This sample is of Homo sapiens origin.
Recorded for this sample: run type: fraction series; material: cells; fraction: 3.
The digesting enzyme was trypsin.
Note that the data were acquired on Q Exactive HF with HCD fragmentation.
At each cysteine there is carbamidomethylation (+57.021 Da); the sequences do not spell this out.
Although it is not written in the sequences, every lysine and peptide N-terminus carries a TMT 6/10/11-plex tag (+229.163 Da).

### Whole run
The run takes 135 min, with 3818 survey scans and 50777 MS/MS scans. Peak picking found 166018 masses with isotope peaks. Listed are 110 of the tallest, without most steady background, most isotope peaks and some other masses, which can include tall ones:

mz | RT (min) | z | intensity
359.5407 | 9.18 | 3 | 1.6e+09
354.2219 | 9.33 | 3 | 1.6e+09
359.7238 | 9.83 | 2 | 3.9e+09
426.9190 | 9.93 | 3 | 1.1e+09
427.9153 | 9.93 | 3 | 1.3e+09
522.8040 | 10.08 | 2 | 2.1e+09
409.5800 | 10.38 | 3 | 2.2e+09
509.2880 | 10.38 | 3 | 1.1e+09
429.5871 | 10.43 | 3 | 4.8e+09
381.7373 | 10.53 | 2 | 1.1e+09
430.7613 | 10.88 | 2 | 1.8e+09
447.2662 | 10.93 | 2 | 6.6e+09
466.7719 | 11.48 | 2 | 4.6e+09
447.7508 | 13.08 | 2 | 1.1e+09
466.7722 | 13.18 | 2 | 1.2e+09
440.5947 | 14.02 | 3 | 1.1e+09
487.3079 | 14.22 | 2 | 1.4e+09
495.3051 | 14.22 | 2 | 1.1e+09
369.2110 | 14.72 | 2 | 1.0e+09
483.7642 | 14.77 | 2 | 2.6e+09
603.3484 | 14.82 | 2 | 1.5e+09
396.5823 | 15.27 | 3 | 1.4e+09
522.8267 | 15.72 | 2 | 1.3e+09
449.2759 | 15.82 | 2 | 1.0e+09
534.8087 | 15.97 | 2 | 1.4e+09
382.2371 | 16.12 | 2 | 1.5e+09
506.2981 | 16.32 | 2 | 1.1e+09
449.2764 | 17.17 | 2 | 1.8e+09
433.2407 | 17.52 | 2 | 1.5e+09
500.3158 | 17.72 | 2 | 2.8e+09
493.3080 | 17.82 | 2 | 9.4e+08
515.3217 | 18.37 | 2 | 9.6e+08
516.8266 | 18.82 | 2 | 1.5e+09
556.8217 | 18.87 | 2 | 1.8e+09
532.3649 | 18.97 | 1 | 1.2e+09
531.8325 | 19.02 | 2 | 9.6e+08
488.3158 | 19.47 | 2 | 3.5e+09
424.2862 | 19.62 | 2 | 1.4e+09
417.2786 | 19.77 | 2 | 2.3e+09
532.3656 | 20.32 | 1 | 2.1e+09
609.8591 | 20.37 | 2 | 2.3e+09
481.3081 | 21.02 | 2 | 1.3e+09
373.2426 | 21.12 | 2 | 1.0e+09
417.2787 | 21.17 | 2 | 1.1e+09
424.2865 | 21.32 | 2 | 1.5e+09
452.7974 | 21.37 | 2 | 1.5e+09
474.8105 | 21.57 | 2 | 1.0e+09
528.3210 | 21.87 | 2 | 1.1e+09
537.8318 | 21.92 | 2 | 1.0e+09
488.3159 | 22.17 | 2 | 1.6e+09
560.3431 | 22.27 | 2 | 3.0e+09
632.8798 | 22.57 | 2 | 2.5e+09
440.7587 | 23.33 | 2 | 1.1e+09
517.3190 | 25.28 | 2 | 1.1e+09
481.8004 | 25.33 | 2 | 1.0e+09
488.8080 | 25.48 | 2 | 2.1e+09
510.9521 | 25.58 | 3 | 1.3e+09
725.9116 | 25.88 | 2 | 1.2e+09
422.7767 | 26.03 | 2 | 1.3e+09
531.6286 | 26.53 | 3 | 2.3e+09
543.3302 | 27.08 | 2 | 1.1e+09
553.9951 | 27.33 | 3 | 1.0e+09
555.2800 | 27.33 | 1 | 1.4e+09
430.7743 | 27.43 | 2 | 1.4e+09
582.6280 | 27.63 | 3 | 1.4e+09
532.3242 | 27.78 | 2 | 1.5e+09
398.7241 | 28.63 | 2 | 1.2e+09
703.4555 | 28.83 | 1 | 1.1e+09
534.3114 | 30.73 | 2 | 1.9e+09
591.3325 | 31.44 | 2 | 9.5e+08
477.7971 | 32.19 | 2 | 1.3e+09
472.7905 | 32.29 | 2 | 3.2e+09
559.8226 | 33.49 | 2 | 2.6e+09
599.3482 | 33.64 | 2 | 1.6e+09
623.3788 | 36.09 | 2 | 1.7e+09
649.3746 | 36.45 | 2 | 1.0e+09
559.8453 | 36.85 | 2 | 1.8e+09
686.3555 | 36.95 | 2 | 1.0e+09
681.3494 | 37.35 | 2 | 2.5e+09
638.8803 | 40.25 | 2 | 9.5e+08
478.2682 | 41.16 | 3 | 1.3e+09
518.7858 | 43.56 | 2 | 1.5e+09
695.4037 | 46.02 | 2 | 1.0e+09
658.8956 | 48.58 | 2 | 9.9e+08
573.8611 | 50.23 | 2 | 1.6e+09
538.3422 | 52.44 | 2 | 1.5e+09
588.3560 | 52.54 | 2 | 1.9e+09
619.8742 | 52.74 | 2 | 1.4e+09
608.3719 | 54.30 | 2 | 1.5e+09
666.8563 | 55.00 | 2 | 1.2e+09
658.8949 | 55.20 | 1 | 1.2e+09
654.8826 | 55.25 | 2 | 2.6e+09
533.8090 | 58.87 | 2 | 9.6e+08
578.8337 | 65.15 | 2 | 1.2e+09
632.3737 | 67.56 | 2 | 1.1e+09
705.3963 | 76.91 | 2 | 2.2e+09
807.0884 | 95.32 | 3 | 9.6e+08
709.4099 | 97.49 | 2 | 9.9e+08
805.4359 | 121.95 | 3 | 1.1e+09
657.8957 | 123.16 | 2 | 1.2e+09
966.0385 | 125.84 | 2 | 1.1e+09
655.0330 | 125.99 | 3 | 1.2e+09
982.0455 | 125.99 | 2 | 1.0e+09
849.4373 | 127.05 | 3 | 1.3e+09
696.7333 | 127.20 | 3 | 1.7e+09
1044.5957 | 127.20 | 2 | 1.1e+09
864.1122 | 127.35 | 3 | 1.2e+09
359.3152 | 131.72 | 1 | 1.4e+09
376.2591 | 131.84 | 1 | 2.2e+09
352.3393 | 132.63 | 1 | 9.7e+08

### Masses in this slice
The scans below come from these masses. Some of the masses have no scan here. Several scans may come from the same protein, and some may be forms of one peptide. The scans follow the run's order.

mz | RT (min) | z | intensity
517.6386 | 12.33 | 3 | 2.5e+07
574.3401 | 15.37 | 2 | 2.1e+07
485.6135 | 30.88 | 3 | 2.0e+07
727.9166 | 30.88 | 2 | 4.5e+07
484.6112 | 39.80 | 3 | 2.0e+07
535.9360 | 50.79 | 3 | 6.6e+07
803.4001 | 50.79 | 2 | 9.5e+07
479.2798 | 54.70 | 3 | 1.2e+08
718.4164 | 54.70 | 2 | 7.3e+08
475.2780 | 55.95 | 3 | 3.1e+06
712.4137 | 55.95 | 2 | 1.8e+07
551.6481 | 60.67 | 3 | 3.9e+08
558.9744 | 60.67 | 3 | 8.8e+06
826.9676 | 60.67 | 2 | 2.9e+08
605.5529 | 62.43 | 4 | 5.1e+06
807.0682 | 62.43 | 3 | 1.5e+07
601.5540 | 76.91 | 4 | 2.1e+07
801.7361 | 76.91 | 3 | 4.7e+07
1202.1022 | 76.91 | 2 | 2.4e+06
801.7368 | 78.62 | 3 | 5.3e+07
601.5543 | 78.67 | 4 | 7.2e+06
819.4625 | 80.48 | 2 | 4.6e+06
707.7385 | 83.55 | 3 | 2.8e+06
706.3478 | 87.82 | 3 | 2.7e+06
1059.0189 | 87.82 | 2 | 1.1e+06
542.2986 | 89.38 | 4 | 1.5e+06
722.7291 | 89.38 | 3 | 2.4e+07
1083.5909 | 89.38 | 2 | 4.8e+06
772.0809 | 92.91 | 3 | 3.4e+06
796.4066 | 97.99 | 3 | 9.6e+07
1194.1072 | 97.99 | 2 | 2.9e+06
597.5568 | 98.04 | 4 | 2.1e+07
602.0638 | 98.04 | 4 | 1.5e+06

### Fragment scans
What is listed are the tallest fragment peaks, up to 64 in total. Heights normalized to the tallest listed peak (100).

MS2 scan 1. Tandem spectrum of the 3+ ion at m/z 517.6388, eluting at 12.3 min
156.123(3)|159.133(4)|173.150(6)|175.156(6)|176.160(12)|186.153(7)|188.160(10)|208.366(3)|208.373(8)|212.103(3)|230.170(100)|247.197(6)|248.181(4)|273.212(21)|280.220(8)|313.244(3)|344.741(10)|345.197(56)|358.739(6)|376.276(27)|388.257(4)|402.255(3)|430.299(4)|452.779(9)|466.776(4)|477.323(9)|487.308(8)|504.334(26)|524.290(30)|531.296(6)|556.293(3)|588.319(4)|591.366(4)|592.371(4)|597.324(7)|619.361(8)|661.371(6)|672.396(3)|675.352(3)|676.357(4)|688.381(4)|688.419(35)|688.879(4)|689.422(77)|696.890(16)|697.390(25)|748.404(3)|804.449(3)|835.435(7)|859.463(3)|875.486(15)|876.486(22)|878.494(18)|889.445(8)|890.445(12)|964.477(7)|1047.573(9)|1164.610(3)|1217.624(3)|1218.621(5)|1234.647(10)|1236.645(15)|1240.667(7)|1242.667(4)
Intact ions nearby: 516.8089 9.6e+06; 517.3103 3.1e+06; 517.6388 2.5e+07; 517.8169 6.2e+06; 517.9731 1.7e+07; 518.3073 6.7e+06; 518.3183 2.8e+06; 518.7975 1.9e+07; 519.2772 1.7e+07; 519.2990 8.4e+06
Assignments: 376.276 y1 +K | 504.334 y2 +Q | 619.361 y3 +D | 748.404 y4 +E | 835.435 y5 +S | 964.477 y6 +E | 358.739 b2(2+) +KE | 402.255 b3(2+) +S | 466.776 b4(2+) +E | 1047.573 b5 +D | 524.290 b5(2+) | 588.319 b6(2+) +Q | 487.308 y2-NH3 | 230.170 whole tag
Proposed sequence: KESEDQK (very high, 99%)

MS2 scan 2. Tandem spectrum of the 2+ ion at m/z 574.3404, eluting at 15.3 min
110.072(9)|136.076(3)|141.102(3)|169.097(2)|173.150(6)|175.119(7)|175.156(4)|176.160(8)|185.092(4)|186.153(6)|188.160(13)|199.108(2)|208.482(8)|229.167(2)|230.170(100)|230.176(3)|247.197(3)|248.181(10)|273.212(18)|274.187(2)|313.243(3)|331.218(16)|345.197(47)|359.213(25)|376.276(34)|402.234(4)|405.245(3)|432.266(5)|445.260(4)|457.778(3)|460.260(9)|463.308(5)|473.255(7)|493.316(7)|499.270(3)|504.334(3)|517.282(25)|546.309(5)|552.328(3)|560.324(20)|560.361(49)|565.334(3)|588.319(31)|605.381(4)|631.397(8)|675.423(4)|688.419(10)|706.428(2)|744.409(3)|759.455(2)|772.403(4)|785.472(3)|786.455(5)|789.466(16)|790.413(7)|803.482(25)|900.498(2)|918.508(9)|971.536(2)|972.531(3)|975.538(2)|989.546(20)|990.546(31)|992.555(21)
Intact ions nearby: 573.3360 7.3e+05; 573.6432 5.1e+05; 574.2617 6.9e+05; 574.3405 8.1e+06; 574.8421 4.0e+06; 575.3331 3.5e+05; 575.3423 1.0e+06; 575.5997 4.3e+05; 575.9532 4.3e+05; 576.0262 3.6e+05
Assignments: 376.276 y1 +K | 463.308 y2 +S | 560.361 y3 +P | 631.397 y4 +A | 688.419 y5 +G | 789.466 y6 +T | 359.213 b1 +E | 460.260 b2 +T | 517.282 b3 +G | 588.319 b4 +A | 772.403 b6 +PS | 499.270 b3-H2O | 331.218 a1 | 432.266 a2 | 560.324 a4 | 744.409 a6 | 565.334 p-H2O(2+) | 230.170 whole tag
Proposed sequence: ETGAPSK (very high, 99%)

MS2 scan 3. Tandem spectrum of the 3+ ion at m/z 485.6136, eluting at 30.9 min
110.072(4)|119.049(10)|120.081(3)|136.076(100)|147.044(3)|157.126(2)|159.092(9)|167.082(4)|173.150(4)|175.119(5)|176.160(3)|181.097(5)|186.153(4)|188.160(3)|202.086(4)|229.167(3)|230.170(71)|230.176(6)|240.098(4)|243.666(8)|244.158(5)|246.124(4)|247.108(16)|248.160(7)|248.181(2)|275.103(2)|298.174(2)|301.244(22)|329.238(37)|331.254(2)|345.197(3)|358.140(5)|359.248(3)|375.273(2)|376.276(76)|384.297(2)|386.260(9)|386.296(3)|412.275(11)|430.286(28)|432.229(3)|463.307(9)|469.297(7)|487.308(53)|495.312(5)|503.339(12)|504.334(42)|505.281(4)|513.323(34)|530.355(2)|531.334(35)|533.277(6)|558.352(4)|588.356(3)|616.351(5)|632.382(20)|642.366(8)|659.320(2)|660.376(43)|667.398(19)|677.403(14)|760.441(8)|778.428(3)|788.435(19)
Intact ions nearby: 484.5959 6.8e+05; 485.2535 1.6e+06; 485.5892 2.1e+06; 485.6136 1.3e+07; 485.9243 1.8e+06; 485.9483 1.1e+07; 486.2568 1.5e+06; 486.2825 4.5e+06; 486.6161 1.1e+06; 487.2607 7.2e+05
Assignments: 376.276 y1 +K | 504.334 y2 +Q | 667.398 y3 +Y | 329.238 b1 +V | 430.286 b2 +T | 531.334 b3 +T | 660.376 b4 +E | 788.435 b5 +Q | 359.248 y1-NH3 | 487.308 y2-NH3 | 244.158 y2-NH3(2+) | 778.428 y4-NH3 | 412.275 b2-H2O | 513.323 b3-H2O | 642.366 b4-H2O | 301.244 a1 | 503.339 a3 | 632.382 a4 | 760.441 a5 | 136.076 immonium Y | 230.170 whole tag
Proposed sequence: VTTEQYQK (very high, 99%)

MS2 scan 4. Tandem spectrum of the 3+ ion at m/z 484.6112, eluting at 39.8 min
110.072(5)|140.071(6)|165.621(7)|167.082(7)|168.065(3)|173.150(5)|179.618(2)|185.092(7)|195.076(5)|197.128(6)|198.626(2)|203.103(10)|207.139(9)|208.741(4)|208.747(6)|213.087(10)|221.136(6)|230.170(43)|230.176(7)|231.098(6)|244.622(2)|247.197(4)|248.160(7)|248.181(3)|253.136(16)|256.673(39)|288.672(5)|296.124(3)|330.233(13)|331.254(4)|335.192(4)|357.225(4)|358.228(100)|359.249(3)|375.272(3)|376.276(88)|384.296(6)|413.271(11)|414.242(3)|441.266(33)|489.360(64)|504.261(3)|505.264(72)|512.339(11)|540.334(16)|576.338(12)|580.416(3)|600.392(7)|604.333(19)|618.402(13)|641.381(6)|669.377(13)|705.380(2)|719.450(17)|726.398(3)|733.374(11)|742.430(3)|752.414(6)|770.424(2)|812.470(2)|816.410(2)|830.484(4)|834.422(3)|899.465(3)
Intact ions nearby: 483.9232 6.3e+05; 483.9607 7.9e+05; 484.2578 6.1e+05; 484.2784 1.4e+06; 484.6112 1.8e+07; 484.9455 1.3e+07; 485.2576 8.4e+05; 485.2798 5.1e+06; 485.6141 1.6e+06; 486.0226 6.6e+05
Assignments: 376.276 y1 +K | 489.360 y2 +L | 618.402 y3 +E | 719.450 y4 +T | 358.228 b1 +Q | 505.264 b2 +M(ox) | 604.333 b3 +V | 733.374 b4 +E | 834.422 b5 +T | 359.249 y1-NH3 | 600.392 y3-H2O | 830.484 y5-H2O | 441.266 b2-CH4SO | 540.334 b3-CH4SO | 669.377 b4-CH4SO | 770.424 b5-CH4SO | 816.410 b5-H2O | 899.465 b6-CH4SO | 330.233 a1 | 576.338 a3 | 705.380 a4 | 203.103 internal ET-CO | 213.087 internal ET-H2O | 231.098 internal ET | 230.170 whole tag
Proposed sequence: QM(ox)VETELK (very high, 99%)

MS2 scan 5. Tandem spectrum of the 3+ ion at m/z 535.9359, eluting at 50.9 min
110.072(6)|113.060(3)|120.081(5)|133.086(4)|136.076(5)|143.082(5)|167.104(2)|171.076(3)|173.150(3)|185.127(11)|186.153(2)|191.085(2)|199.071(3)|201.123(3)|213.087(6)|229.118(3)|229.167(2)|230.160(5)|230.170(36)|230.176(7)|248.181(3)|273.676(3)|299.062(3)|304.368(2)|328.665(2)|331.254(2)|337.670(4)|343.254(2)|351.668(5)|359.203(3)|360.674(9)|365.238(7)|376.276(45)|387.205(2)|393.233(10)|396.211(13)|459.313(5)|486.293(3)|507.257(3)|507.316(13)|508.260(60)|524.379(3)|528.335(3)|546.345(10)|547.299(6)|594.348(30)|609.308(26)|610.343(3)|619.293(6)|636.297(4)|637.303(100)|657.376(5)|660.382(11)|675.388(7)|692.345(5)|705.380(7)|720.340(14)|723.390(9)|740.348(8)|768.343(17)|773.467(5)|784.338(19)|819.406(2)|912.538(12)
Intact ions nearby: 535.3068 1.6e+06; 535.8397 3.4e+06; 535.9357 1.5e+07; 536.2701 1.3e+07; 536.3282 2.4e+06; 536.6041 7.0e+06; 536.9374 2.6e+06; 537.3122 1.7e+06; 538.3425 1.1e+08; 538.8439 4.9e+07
Assignments: 376.276 y1 +K | 507.316 y2 +M | 594.348 y3 +S | 723.390 y4 +E | 393.233 b1 +Y | 508.260 b2 +D | 637.303 b3 +E | 784.338 b4 +M(ox) | 705.380 y4-H2O | 619.293 b3-H2O | 720.340 b4-CH4SO | 819.406 b5-CH4SO | 365.238 a1 | 609.308 a3 | 201.123 internal VE-CO | 229.118 internal VE | 136.076 immonium Y | 230.170 whole tag
Proposed sequence: YDEM(ox)VESMK (very high, 99%)

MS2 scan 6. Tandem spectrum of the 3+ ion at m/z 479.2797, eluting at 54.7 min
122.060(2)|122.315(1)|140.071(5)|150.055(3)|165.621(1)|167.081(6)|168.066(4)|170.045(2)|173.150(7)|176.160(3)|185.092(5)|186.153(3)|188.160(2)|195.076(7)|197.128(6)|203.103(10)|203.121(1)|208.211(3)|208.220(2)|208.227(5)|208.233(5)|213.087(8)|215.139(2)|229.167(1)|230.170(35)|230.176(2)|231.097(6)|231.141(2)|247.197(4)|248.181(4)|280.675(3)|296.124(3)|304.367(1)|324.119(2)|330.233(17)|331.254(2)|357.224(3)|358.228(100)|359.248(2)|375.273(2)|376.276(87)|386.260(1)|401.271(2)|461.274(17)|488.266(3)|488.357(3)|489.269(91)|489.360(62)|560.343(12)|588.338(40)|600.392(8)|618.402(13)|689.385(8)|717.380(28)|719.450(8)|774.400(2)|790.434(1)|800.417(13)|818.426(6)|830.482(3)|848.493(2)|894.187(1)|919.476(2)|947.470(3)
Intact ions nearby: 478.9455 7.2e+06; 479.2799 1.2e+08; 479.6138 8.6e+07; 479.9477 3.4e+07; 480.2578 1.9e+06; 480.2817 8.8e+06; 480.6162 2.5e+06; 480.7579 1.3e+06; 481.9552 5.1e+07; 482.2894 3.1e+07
Against scan 4, this peptide measures about 15.99 Da lighter. The peaks in common include that scan's b1, y1, y2, y3 and y4. Moved by the same mass: scan 4's b2 to 489.269, b3 to 588.338, b4 to 717.380, b5 to 818.426.
Assignments: 376.276 y1 +K | 489.360 y2 +L | 618.402 y3 +E | 719.450 y4 +T | 848.493 y5 +E | 358.228 b1 +Q | 489.269 b2 +M | 588.338 b3 +V | 717.380 b4 +E | 818.426 b5 +T | 947.470 b6 +E | 359.248 y1-NH3 | 600.392 y3-H2O | 830.482 y5-H2O | 800.417 b5-H2O | 330.233 a1 | 461.274 a2 | 560.343 a3 | 689.385 a4 | 790.434 a5 | 919.476 a6 | 203.103 internal ET-CO | 213.087 internal ET-H2O | 231.097 internal ET | 230.170 whole tag
Proposed sequence: QMVETELK (very high, 99%)

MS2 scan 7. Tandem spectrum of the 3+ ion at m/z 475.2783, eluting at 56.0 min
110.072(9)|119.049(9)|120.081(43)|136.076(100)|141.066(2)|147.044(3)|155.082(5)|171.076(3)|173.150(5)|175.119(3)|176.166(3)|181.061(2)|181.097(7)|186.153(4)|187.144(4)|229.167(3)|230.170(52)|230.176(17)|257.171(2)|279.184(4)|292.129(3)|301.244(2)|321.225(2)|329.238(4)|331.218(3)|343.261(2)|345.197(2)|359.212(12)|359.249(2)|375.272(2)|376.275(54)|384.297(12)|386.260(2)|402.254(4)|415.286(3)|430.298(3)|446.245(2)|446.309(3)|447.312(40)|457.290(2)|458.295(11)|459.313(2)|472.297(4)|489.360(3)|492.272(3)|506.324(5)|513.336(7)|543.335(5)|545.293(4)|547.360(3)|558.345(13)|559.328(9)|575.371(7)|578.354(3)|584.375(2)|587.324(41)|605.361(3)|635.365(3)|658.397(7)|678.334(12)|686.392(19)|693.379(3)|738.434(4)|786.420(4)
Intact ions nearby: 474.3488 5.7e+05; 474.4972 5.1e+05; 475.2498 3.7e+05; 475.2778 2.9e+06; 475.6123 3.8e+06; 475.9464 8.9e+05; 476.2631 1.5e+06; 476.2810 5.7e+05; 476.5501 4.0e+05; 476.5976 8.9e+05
Assignments: 376.275 y1 +K | 447.312 y2 +A | 575.371 y3 +Q | 738.434 y4 +Y | 359.212 b1 +E | 587.324 b3 +DL | 686.392 b4 +V | 359.249 y1-NH3 | 558.345 y3-NH3 | 331.218 a1 | 446.245 a2 | 559.328 a3 | 658.397 a4 | 292.129 internal YQ | 136.076 immonium Y | 230.170 whole tag
Proposed sequence: EDLVYQAK (very high, 98%)

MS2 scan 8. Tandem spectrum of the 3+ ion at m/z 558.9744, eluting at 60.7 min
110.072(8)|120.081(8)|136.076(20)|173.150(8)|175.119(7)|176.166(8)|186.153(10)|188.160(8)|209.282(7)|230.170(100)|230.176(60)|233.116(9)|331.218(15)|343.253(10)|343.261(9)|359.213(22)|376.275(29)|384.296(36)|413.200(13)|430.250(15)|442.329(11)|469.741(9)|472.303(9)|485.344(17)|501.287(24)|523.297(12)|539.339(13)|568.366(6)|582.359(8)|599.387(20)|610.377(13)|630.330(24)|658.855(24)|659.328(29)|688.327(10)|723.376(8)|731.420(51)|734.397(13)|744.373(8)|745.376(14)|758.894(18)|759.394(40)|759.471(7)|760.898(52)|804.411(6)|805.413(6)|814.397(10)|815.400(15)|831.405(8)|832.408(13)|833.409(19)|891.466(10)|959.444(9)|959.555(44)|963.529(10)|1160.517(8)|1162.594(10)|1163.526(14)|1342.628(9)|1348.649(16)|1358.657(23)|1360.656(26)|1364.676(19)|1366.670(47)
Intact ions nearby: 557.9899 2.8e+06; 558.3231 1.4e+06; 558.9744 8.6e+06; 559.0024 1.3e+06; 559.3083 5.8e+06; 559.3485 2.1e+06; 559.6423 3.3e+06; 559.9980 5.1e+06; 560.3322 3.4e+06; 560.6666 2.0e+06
Assignments: nothing assigned
Proposed sequence: not identified

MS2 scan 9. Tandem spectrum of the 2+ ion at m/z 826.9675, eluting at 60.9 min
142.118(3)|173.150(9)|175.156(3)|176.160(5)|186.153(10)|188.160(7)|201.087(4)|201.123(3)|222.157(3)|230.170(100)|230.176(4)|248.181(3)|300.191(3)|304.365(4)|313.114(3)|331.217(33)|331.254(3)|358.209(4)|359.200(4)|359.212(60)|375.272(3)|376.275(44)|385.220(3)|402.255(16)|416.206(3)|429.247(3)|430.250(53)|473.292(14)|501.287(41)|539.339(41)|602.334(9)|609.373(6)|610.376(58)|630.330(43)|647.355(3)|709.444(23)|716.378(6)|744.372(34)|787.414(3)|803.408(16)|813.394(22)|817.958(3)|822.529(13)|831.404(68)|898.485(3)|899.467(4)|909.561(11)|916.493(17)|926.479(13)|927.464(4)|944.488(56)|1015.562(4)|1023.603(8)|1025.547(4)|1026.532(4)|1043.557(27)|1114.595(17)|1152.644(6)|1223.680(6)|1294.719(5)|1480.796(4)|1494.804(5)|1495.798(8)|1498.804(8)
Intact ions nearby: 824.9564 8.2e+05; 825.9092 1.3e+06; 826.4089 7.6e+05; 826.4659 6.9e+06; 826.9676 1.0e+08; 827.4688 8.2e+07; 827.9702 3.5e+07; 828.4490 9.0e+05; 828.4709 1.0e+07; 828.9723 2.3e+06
Assignments: 376.275 y1 +K | 539.339 y2 +Y | 610.376 y3 +A | 709.444 y4 +V | 822.529 y5 +L | 909.561 y6 +S | 1023.603 y7 +N | 1152.644 y8 +E | 1223.680 y9 +A | 1294.719 y10 +A | 359.212 b1 +E | 430.250 b2 +A | 501.287 b3 +A | 630.330 b4 +E | 744.372 b5 +N | 831.404 b6 +S | 944.488 b7 +L | 1043.557 b8 +V | 1114.595 b9 +A | 813.394 b6-H2O | 926.479 b7-H2O | 927.464 b7-NH3 | 1025.547 b8-H2O | 1026.532 b8-NH3 | 331.217 a1 | 402.255 a2 | 473.292 a3 | 602.334 a4 | 716.378 a5 | 803.408 a6 | 916.493 a7 | 1015.562 a8 | 817.958 p-H2O(2+) | 201.087 internal AE | 201.123 internal SL | 300.191 internal SLV | 230.170 whole tag
Proposed sequence: EAAENSLVAYK (very high, 99%)

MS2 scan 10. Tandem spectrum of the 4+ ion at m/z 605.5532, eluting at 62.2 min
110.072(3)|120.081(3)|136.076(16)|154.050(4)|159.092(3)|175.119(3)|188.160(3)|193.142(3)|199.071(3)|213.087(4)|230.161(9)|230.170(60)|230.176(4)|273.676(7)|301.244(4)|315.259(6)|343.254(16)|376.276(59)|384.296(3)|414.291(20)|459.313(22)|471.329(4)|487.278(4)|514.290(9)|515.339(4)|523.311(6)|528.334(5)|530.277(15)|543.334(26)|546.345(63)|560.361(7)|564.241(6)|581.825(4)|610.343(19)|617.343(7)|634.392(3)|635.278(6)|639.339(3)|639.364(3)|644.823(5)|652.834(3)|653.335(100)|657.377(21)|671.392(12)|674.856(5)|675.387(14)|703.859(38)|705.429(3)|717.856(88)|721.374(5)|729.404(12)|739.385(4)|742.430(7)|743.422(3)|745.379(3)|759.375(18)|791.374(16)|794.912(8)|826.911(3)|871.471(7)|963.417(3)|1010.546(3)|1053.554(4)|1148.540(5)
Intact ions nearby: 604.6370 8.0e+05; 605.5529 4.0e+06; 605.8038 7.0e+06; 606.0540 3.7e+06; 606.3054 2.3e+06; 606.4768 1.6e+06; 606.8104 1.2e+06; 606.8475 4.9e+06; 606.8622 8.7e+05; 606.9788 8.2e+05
Assignments: 376.276 y1 +K | 523.311 y2 +M(ox) | 610.343 y3 +S | 739.385 y4 +E | 343.254 b1 +L | 414.291 b2 +A | 543.334 b3 +E | 671.392 b4 +Q | 742.430 b5 +A | 871.471 b6 +E | 514.290 b7(2+) +R | 653.335 b9(2+) +YD | 717.856 b10(2+) +E | 791.374 b11(2+) +M(ox) | 459.313 y2-CH4SO | 546.345 y3-CH4SO | 675.387 y4-CH4SO | 721.374 y4-H2O | 1010.546 b7-NH3 | 644.823 b9-NH3(2+) | 315.259 a1 | 515.339 a3 | 564.241 internal ERYD | 136.076 immonium Y | 230.170 whole tag
Proposed sequence: LAEQAERYDEM(ox)VESM(ox)K (very high, 99%)

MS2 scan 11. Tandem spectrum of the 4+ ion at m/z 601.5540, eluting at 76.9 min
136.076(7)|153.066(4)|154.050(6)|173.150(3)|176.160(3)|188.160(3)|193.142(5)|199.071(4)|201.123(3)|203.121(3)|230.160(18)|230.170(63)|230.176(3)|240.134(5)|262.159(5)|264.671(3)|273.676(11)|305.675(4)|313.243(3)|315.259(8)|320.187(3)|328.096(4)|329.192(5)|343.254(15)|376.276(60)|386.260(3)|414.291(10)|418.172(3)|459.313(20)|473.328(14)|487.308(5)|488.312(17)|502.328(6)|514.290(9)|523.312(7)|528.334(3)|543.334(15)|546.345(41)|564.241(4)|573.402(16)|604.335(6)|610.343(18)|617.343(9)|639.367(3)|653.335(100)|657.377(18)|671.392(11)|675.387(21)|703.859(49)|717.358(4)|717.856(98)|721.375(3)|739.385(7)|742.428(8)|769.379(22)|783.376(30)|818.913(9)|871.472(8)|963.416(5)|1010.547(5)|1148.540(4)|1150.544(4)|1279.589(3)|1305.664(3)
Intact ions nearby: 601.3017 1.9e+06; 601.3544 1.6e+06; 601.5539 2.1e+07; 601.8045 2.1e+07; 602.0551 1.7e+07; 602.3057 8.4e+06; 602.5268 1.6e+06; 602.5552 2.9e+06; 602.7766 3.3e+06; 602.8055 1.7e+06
Compared with scan 10, the neutral mass is about 16.00 Da lighter. Recurring here: that scan's b6, b7(2+), b9(2+), b10(2+), y1, y2, y3 and y4. Shifted by that mass, divided by the ion's charge: scan 10's b11(2+) to 783.376.
Assignments: 376.276 y1 +K | 523.312 y2 +M(ox) | 262.159 y2(2+) | 610.343 y3 +S | 305.675 y3(2+) | 739.385 y4 +E | 343.254 b1 +L | 414.291 b2 +A | 543.334 b3 +E | 671.392 b4 +Q | 742.428 b5 +A | 871.472 b6 +E | 514.290 b7(2+) +R | 1305.664 b9 +YD | 653.335 b9(2+) | 717.856 b10(2+) +E | 783.376 b11(2+) +M | 459.313 y2-CH4SO | 230.160 y2-CH4SO(2+) | 546.345 y3-CH4SO | 273.676 y3-CH4SO(2+) | 675.387 y4-CH4SO | 721.375 y4-H2O | 1010.547 b7-NH3 | 315.259 a1 | 564.241 internal ERYD | 136.076 immonium Y | 230.170 whole tag
Proposed sequence: LAEQAERYDEMVESM(ox)K (very high, 99%)

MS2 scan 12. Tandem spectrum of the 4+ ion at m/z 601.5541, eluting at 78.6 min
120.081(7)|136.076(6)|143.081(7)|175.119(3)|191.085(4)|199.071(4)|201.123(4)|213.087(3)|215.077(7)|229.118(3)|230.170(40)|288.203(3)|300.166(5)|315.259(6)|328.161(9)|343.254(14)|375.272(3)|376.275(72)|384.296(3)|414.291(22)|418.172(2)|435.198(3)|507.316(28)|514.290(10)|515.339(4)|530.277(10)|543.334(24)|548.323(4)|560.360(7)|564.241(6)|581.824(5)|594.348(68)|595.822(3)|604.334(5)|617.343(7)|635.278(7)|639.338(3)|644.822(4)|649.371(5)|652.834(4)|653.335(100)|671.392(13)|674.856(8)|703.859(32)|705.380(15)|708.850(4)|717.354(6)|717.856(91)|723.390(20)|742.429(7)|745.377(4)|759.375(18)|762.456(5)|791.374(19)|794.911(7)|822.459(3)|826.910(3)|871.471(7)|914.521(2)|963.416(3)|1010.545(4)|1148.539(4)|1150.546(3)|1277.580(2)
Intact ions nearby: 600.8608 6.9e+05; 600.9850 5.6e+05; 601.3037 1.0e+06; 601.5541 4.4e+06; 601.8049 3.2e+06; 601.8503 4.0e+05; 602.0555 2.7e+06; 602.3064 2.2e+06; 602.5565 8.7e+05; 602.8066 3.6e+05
Same precursor as scan 11, but 2 min later. A modification may sit on another residue here, which would move the fragments between the two sites. The peaks in common include that scan's b3, b4, b5, b6, b7(2+), b9(2+), b10(2+) and y1.
Assignments: 376.275 y1 +K | 507.316 y2 +M | 594.348 y3 +S | 723.390 y4 +E | 822.459 y5 +V | 343.254 b1 +L | 414.291 b2 +A | 543.334 b3 +E | 671.392 b4 +Q | 742.429 b5 +A | 871.471 b6 +E | 514.290 b7(2+) +R | 595.822 b8(2+) +Y | 653.335 b9(2+) +D | 717.856 b10(2+) +E | 791.374 b11(2+) +M(ox) | 705.380 y4-H2O | 1010.545 b7-NH3 | 644.822 b9-NH3(2+) | 708.850 b10-H2O(2+) | 315.259 a1 | 515.339 a3 | 201.123 internal VE-CO | 229.118 internal VE | 435.198 internal RYD | 564.241 internal ERYD | 136.076 immonium Y | 230.170 whole tag
Proposed sequence: LAEQAERYDEM(ox)VESMK (very high, 99%)

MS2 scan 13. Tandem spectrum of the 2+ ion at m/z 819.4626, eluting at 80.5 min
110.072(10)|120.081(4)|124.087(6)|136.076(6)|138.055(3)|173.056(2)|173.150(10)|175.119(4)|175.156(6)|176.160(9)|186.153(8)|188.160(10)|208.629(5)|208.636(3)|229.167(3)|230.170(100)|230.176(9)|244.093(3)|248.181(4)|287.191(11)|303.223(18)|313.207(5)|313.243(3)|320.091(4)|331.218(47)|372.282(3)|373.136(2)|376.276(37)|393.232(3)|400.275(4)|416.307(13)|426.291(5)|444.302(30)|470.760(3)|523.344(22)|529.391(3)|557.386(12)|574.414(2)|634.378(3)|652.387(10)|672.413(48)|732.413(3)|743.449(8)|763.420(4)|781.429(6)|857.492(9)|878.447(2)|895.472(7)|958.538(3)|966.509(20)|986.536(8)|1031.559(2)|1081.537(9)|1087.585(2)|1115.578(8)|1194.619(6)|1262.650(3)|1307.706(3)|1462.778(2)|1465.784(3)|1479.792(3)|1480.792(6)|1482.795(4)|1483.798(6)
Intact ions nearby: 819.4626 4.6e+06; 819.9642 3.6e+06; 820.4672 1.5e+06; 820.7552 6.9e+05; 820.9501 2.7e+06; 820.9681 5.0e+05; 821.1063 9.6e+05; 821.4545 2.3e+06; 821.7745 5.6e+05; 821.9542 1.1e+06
Assignments: 376.276 y1 +K | 523.344 y2 +F | 652.387 y3 +E | 781.429 y4 +E | 895.472 y5 +N | 966.509 y6 +A | 1081.537 y7 +D | 1194.619 y8 +L | 1307.706 y9 +I | 331.218 b1 +T | 444.302 b2 +I | 557.386 b3 +L | 672.413 b4 +D | 743.449 b5 +A | 857.492 b6 +N | 986.536 b7 +E | 1115.578 b8 +E | 1262.650 b9 +F | 634.378 y3-H2O | 763.420 y4-H2O | 878.447 y5-NH3 | 426.291 b2-H2O | 303.223 a1 | 416.307 a2 | 529.391 a3 | 958.538 a7 | 1087.585 a8 | 244.093 internal NE | 373.136 internal NEE | 120.081 immonium F | 230.170 whole tag
Proposed sequence: TILDANEEFK (very high, 99%)

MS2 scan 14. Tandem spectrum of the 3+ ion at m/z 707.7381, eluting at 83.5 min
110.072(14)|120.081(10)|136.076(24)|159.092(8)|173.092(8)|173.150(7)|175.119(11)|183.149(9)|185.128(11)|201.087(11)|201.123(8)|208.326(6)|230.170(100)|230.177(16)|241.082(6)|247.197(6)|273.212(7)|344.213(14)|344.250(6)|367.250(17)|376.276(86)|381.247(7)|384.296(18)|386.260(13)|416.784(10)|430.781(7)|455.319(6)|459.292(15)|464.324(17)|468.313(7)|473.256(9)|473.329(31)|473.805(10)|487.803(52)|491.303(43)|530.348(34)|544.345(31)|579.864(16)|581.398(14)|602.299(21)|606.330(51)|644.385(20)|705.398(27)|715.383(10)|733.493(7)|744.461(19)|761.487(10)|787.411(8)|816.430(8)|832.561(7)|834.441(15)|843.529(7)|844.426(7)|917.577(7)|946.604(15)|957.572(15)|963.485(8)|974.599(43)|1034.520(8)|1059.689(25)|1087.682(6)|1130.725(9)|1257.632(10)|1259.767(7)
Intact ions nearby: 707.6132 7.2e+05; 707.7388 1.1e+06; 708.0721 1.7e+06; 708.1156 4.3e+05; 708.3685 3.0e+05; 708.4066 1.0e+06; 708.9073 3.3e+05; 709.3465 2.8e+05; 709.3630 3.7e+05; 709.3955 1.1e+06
Assignments: 376.276 y1 +K | 491.303 y2 +D | 606.330 y3 +D | 705.398 y4 +V | 834.441 y5 +E | 963.485 y6 +E | 1034.520 y7 +A | 761.487 b4 | 381.247 b4(2+) | 430.781 b5(2+) +V | 917.577 b6 +G | 459.292 b6(2+) | 974.599 b7 +G | 487.803 b7(2+) | 1087.682 b8 +L | 544.345 b8(2+) | 579.864 b9(2+) +A | 644.385 b10(2+) +E | 816.430 y5-H2O | 468.313 b2-NH3 | 581.398 b3-NH3 | 744.461 b4-NH3 | 843.529 b5-NH3 | 957.572 b7-NH3 | 733.493 a4 | 946.604 a7 | 1059.689 a8 | 173.092 internal AE-CO | 185.128 internal LA | 201.087 internal AE | 136.076 immonium Y | 230.170 whole tag
Proposed sequence: RVLYVGGLAEEVDDK (very high, 99%)

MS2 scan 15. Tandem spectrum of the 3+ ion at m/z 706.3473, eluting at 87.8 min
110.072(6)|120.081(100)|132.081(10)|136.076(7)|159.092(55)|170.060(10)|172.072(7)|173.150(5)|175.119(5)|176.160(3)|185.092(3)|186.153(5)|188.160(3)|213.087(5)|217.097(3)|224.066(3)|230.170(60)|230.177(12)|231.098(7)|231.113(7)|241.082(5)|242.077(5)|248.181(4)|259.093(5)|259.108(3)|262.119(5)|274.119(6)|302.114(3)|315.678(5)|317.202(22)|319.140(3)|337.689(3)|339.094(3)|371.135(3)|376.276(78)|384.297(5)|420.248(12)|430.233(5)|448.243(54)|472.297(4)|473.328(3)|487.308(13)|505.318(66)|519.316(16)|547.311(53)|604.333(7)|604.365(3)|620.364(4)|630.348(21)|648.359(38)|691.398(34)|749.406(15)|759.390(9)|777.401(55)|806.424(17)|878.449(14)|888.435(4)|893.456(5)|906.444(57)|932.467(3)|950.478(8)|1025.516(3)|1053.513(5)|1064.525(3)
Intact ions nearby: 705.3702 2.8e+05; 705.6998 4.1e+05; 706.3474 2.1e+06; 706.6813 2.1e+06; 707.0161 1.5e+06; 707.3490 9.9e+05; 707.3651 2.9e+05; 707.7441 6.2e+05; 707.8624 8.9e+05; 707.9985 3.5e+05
Assignments: 376.276 y1 +K | 505.318 y2 +E | 691.398 y3 +W | 806.424 y4 +D | 893.456 y5 +S | 950.478 y6 +G | 1064.525 y7 +N | 317.202 b1 +S | 448.243 b2 +M | 547.311 b3 +V | 648.359 b4 +T | 777.401 b5 +E | 906.444 b6 +E | 1053.513 b7 +F | 487.308 y2-H2O | 337.689 y3-NH3(2+) | 932.467 y6-H2O | 430.233 b2-H2O | 630.348 b4-H2O | 759.390 b5-H2O | 888.435 b6-H2O | 420.248 a2 | 519.316 a3 | 620.364 a4 | 749.406 a5 | 878.449 a6 | 1025.516 a7 | 172.072 internal NG | 213.087 internal TE-H2O | 231.098 internal TE | 241.082 internal EE-H2O | 259.093 internal EE | 262.119 internal FN | 274.119 internal DW-CO | 302.114 internal DW | 319.140 internal FNG | 120.081 immonium F | 159.092 immonium W | 230.170 whole tag
Proposed sequence: SMVTEEFNGSDWEK (very high, 99%)

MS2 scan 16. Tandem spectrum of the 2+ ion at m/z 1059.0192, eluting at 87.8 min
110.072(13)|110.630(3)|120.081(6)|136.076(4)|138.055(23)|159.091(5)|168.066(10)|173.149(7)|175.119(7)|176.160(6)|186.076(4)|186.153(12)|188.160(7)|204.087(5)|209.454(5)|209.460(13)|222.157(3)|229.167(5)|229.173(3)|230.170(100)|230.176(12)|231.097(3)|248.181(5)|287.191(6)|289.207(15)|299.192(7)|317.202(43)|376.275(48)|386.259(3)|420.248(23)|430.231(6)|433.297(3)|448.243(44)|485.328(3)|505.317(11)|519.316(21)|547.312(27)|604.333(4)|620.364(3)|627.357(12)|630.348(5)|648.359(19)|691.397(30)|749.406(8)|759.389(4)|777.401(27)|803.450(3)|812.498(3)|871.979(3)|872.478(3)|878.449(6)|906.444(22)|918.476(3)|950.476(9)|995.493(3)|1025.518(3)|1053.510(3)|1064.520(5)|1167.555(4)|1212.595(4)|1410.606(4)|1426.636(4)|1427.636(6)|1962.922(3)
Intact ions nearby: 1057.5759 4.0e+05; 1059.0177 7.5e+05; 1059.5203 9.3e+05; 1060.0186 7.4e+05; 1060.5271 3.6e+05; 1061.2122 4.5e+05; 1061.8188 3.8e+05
The same neutral mass as scan 15, in a different charge state and at about the same time. Recurring here: scan 15's b5, b6, b7, y1, y2, y3, y6 and y7.
Assignments: 376.275 y1 +K | 505.317 y2 +E | 691.397 y3 +W | 950.476 y6 +GSD | 1064.520 y7 +N | 317.202 b1 +S | 448.243 b2 +M | 547.312 b3 +V | 648.359 b4 +T | 777.401 b5 +E | 906.444 b6 +E | 1053.510 b7 +F | 1167.555 b8 +N | 1426.636 b11 +GSD | 430.231 b2-H2O | 630.348 b4-H2O | 759.389 b5-H2O | 289.207 a1 | 420.248 a2 | 519.316 a3 | 620.364 a4 | 749.406 a5 | 878.449 a6 | 1025.518 a7 | 231.097 internal TE | 120.081 immonium F | 159.091 immonium W | 230.170 whole tag | 1427.636 b11 13C
Proposed sequence: SMVTEEFNGSDWEK (very high, 99%)

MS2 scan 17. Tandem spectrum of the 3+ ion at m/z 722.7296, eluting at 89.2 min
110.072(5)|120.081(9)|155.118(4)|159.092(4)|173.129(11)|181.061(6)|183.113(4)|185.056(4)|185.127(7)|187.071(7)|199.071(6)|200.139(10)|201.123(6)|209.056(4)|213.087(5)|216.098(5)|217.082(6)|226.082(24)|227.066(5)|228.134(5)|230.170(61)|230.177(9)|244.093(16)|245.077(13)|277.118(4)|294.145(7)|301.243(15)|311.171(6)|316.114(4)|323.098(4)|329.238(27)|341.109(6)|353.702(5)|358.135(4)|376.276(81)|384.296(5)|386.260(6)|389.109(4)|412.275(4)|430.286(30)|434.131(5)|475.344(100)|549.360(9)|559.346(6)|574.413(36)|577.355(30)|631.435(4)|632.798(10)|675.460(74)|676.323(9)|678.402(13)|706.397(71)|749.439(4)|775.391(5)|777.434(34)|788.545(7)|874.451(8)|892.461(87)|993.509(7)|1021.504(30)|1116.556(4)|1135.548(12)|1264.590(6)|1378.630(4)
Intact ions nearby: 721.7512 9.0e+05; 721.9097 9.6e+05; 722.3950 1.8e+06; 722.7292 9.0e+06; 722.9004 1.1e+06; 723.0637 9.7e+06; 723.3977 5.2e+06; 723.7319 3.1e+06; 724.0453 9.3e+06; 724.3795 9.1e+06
Assignments: 376.276 y1 +K | 475.344 y2 +V | 574.413 y3 +V | 675.460 y4 +T | 788.545 y5 +I | 329.238 b1 +V | 430.286 b2 +T | 577.355 b3 +F | 706.397 b4 +E | 777.434 b5 +A | 892.461 b6 +D | 1021.504 b7 +E | 1135.548 b8 +N | 1264.590 b9 +E | 1378.630 b10 +N | 386.260 y5-NH3(2+) | 412.275 b2-H2O | 559.346 b3-H2O | 874.451 b6-H2O | 301.243 a1 | 549.360 a3 | 678.402 a4 | 749.439 a5 | 993.509 a7 | 173.129 internal TV-CO | 183.113 internal TV-H2O | 187.071 internal AD | 200.139 internal NI-CO | 201.123 internal TV | 216.098 internal EN-CO | 217.082 internal DE-CO | 226.082 internal EN-H2O | 227.066 internal DE-H2O | 228.134 internal NI | 244.093 internal EN | 245.077 internal DE | 277.118 internal FE | 316.114 internal EAD | 358.135 internal NEN | 120.081 immonium F | 230.170 whole tag
Proposed sequence: VTFEADENENITVVK (very high, 99%)

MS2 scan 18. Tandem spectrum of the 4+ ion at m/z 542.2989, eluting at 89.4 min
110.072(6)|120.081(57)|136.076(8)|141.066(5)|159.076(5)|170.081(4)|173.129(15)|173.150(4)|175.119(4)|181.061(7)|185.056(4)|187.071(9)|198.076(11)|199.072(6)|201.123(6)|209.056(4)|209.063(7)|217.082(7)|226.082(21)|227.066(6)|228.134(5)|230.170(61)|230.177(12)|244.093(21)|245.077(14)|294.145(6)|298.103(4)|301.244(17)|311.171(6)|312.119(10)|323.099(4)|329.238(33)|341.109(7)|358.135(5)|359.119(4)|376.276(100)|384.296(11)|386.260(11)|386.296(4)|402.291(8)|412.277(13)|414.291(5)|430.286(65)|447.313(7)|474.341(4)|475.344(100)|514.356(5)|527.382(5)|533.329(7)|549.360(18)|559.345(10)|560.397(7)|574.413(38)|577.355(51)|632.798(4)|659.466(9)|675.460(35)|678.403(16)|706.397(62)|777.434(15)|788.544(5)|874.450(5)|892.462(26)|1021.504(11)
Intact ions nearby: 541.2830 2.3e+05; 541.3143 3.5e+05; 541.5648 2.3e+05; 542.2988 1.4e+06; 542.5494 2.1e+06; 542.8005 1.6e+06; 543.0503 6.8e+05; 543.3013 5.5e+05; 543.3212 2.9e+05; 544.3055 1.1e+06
Same neutral mass as scan 17, in a different charge state and at about the same time. Shared peaks include scan 17's b5, b6, b7, y1, y2, y3, y4 and y5.
Assignments: 376.276 y1 +K | 475.344 y2 +V | 574.413 y3 +V | 675.460 y4 +T | 788.544 y5 +I | 329.238 b1 +V | 430.286 b2 +T | 577.355 b3 +F | 706.397 b4 +E | 777.434 b5 +A | 892.462 b6 +D | 1021.504 b7 +E | 386.260 y5-NH3(2+) | 412.277 b2-H2O | 559.345 b3-H2O | 874.450 b6-H2O | 301.244 a1 | 402.291 a2 | 549.360 a3 | 678.403 a4 | 159.076 internal AD-CO | 173.129 internal TV-CO | 187.071 internal AD | 201.123 internal TV | 217.082 internal DE-CO | 226.082 internal EN-H2O | 227.066 internal DE-H2O | 228.134 internal NI | 244.093 internal EN | 245.077 internal DE | 341.109 internal DEN-H2O | 358.135 internal NEN | 359.119 internal DEN | 120.081 immonium F | 230.170 whole tag
Proposed sequence: VTFEADENENITVVK (very high, 99%)

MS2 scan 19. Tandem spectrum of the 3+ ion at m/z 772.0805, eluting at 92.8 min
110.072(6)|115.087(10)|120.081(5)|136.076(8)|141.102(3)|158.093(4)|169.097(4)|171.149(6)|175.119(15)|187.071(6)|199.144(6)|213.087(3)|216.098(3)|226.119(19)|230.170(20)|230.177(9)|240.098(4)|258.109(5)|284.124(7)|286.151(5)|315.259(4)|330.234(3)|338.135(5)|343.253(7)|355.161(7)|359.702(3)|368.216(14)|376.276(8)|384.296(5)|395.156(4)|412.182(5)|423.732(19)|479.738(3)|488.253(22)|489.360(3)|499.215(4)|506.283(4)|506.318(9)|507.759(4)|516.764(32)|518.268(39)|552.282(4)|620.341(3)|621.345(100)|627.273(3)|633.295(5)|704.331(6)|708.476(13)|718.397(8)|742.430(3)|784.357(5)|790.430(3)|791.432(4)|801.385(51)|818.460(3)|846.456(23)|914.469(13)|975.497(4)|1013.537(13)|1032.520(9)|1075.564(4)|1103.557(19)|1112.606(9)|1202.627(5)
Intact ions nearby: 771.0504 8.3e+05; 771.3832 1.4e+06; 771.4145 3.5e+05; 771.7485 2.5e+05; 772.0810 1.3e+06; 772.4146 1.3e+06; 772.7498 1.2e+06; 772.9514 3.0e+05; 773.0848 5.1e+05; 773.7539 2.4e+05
Assignments: 175.119 y1 +R | 518.268 y4 +SQQ | 633.295 y5 +D | 704.331 y6 +A | 801.385 y7 +P | 914.469 y8 +L | 1013.537 y9 +V | 1112.606 y10 +V | 343.253 b1 +I | 506.318 b2 +Y | 621.345 b3 +D | 718.397 b4 +P | 846.456 b5 +Q | 975.497 b6 +E | 1032.520 b7 +G | 1103.557 b8 +A | 1202.627 b9 +V | 158.093 y1-NH3 | 286.151 y2-NH3 | 784.357 y7-NH3 | 315.259 a1 | 818.460 a5 | 1075.564 a8 | 141.102 internal PA-CO | 169.097 internal PA | 171.149 internal VV-CO | 187.071 internal EG | 199.144 internal VV | 213.087 internal DP | 216.098 internal SQ | 226.119 internal PQ | 240.098 internal QE-H2O | 258.109 internal QE | 284.124 internal PAD | 355.161 internal PQE | 412.182 internal PQEG | 499.215 internal PADSQ | 627.273 internal PADSQQ | 136.076 immonium Y | 230.170 whole tag
Proposed sequence: IYDPQEGAVVVLPADSQQR (very high, 99%)

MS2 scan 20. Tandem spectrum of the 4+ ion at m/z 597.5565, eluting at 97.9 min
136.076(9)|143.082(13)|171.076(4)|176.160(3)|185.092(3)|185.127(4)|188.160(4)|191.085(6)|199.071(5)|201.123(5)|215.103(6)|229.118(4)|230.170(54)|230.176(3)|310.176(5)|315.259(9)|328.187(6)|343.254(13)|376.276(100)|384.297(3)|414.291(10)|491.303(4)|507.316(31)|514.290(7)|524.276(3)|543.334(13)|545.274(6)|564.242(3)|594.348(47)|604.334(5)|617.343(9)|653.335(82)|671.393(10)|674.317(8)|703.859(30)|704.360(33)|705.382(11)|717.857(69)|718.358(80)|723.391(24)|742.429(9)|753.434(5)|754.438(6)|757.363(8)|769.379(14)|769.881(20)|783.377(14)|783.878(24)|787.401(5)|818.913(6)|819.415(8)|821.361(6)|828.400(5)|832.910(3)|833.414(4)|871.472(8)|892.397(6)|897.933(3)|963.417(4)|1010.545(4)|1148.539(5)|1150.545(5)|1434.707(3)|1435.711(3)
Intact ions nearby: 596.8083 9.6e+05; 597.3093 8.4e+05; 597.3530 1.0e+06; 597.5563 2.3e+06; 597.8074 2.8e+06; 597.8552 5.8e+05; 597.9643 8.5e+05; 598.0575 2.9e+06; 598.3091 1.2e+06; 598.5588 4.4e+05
Compared with scan 11, the neutral mass is about 15.99 Da lighter. The peaks in common include that scan's b4, b5, b6, b7(2+), b9(2+), b10(2+), b11(2+) and y1. Moved by the same mass: scan 11's y2 to 507.316, y3 to 594.348, y4 to 723.391.
Assignments: 376.276 y1 +K | 507.316 y2 +M | 594.348 y3 +S | 723.391 y4 +E | 343.254 b1 +L | 414.291 b2 +A | 543.334 b3 +E | 671.393 b4 +Q | 742.429 b5 +A | 871.472 b6 +E | 514.290 b7(2+) +R | 653.335 b9(2+) +YD | 1434.707 b10 +E | 717.857 b10(2+) | 783.377 b11(2+) +M | 832.910 b12(2+) +V | 705.382 y4-H2O | 1010.545 b7-NH3 | 315.259 a1 | 201.123 internal VE-CO | 229.118 internal VE | 564.242 internal ERYD | 136.076 immonium Y | 230.170 whole tag | 718.358 b10(2+) 13C | 783.878 b11(2+) 13C | 833.414 b12(2+) 13C | 1435.711 b10 13C
Proposed sequence: LAEQAERYDEMVESMK (very high, 99%)

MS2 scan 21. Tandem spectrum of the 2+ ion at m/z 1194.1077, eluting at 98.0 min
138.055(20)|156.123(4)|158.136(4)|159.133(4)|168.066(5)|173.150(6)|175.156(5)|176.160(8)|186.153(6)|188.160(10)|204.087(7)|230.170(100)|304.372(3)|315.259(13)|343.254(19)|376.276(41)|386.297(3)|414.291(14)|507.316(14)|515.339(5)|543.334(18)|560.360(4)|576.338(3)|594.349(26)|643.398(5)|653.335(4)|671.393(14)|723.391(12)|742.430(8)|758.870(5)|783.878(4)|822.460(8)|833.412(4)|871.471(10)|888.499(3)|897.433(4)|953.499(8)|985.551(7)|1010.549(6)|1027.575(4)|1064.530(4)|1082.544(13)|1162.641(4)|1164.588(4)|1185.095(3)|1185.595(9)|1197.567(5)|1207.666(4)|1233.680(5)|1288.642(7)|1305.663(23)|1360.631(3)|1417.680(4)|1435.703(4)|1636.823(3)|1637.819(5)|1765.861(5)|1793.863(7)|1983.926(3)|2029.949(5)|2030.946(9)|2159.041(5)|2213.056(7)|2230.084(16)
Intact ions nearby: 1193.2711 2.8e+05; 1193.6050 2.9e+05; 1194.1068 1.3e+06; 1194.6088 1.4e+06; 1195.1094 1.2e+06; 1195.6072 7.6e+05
The same neutral mass as scan 20, at another charge and at about the same time. The peaks in common include that scan's b4, b5, b6, b9(2+), y1, y2, y3 and y4.
Assignments: 376.276 y1 +K | 507.316 y2 +M | 594.349 y3 +S | 723.391 y4 +E | 822.460 y5 +V | 953.499 y6 +M | 1082.544 y7 +E | 1197.567 y8 +D | 1360.631 y9 +Y | 758.870 y10(2+) +R | 343.254 b1 +L | 414.291 b2 +A | 543.334 b3 +E | 671.393 b4 +Q | 742.430 b5 +A | 871.471 b6 +E | 1027.575 b7 +R | 1305.663 b9 +YD | 653.335 b9(2+) | 1793.863 b13 | 897.433 b13(2+) | 576.338 y3-H2O | 1064.530 y7-H2O | 1010.549 b7-NH3 | 1288.642 b9-NH3 | 1417.680 b10-NH3 | 315.259 a1 | 386.297 a2 | 515.339 a3 | 643.398 a4 | 1765.861 a13 | 1185.095 p-H2O(2+) | 1185.595 p-NH3(2+) | 230.170 whole tag
Proposed sequence: LAEQAERYDEMVESMK (very high, 99%)

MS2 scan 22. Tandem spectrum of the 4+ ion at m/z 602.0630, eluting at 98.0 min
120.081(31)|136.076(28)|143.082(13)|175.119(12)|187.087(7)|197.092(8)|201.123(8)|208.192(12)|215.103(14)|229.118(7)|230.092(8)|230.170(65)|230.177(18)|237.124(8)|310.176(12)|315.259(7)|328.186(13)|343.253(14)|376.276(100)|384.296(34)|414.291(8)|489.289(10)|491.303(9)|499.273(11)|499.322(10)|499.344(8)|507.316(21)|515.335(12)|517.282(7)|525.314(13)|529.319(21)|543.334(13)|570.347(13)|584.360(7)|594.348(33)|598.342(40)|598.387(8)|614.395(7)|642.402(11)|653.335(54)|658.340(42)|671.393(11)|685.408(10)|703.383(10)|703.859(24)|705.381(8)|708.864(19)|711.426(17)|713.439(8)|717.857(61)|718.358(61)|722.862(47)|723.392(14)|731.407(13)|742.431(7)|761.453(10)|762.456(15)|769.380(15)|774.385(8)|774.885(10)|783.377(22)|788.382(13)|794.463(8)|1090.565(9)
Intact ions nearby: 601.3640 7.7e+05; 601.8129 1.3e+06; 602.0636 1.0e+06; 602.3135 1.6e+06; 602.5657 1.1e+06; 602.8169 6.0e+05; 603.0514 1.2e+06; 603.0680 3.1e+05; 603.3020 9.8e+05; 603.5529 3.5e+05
Assignments: 376.276 y1 +K | 507.316 y2 +M | 594.348 y3 +S | 723.392 y4 +E | 343.253 b1 +L | 414.291 b2 +A | 543.334 b3 +E | 671.393 b4 +Q | 742.431 b5 +A | 653.335 b9(2+) | 717.857 b10(2+) +E | 705.381 y4-H2O | 315.259 a1 | 515.335 a3 | 136.076 immonium Y | 230.170 whole tag | 718.358 b10(2+) 13C
Proposed sequence: LAEQAERYDEM(ox)VESMK at M+2 (high, 90%)

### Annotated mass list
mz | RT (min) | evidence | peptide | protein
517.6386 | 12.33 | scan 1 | KESEDQK | CHCHD3
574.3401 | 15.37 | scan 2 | ETGAPSK | RBM10
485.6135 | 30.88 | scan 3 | VTTEQYQK | CHCHD3
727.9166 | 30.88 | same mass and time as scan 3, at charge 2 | VTTEQYQK | CHCHD3
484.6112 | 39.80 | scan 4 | QM(ox)VETELK | YWHAE
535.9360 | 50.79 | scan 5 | YDEM(ox)VESMK | YWHAE
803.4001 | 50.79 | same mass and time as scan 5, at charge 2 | YDEM(ox)VESMK | YWHAE
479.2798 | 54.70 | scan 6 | QMVETELK | YWHAE
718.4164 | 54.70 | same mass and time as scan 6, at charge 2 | QMVETELK | YWHAE
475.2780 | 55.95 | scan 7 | EDLVYQAK | YWHAE
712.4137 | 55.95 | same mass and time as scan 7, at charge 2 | EDLVYQAK | YWHAE
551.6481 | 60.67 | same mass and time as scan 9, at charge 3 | EAAENSLVAYK | YWHAE
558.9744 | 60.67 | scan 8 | unlabelled | -
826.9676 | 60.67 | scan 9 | EAAENSLVAYK | YWHAE
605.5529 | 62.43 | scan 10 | LAEQAERYDEM(ox)VESM(ox)K | YWHAE
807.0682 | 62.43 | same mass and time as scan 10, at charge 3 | LAEQAERYDEM(ox)VESM(ox)K | YWHAE
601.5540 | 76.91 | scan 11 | LAEQAERYDEMVESM(ox)K | YWHAE
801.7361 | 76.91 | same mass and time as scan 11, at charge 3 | LAEQAERYDEMVESM(ox)K | YWHAE
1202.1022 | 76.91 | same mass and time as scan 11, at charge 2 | LAEQAERYDEMVESM(ox)K | YWHAE
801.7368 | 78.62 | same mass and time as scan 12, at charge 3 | LAEQAERYDEM(ox)VESMK | YWHAE
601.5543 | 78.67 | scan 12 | LAEQAERYDEM(ox)VESMK | YWHAE
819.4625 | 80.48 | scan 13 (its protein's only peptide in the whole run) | TILDANEEFK | BNIP1 (rests on one peptide)
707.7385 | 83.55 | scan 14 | RVLYVGGLAEEVDDK | PPIE
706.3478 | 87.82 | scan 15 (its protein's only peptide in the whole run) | SMVTEEFNGSDWEK | CENPV (rests on one peptide)
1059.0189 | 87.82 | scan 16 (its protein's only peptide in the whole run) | SMVTEEFNGSDWEK | CENPV (rests on one peptide)
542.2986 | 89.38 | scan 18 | VTFEADENENITVVK | CHCHD3
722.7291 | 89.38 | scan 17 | VTFEADENENITVVK | CHCHD3
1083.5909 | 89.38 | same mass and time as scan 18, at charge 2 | VTFEADENENITVVK | CHCHD3
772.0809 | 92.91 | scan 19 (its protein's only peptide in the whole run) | IYDPQEGAVVVLPADSQQR | TEX10 (rests on one peptide)
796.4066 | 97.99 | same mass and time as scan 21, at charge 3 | LAEQAERYDEMVESMK | YWHAE
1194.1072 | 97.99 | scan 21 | LAEQAERYDEMVESMK | YWHAE
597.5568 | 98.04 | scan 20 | LAEQAERYDEMVESMK | YWHAE
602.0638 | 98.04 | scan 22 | LAEQAERYDEM(ox)VESMK at M+2 | YWHAE

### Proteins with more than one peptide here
- Scans 1, 3, 17 and 18: 3 peptides of MICOS complex subunit MIC19 (CHCHD3, Q9NX63). These scans cover residues 10-24, 77-83 and 158-165 of its 227 residues.
- Scans 4, 5, 6, 7, 9, 10, 11, 12, 20, 21 and 22: 5 peptides of 14-3-3 protein epsilon (YWHAE, P62258). These scans cover residues 5-28, 87-94 and 143-153 of its 255 residues.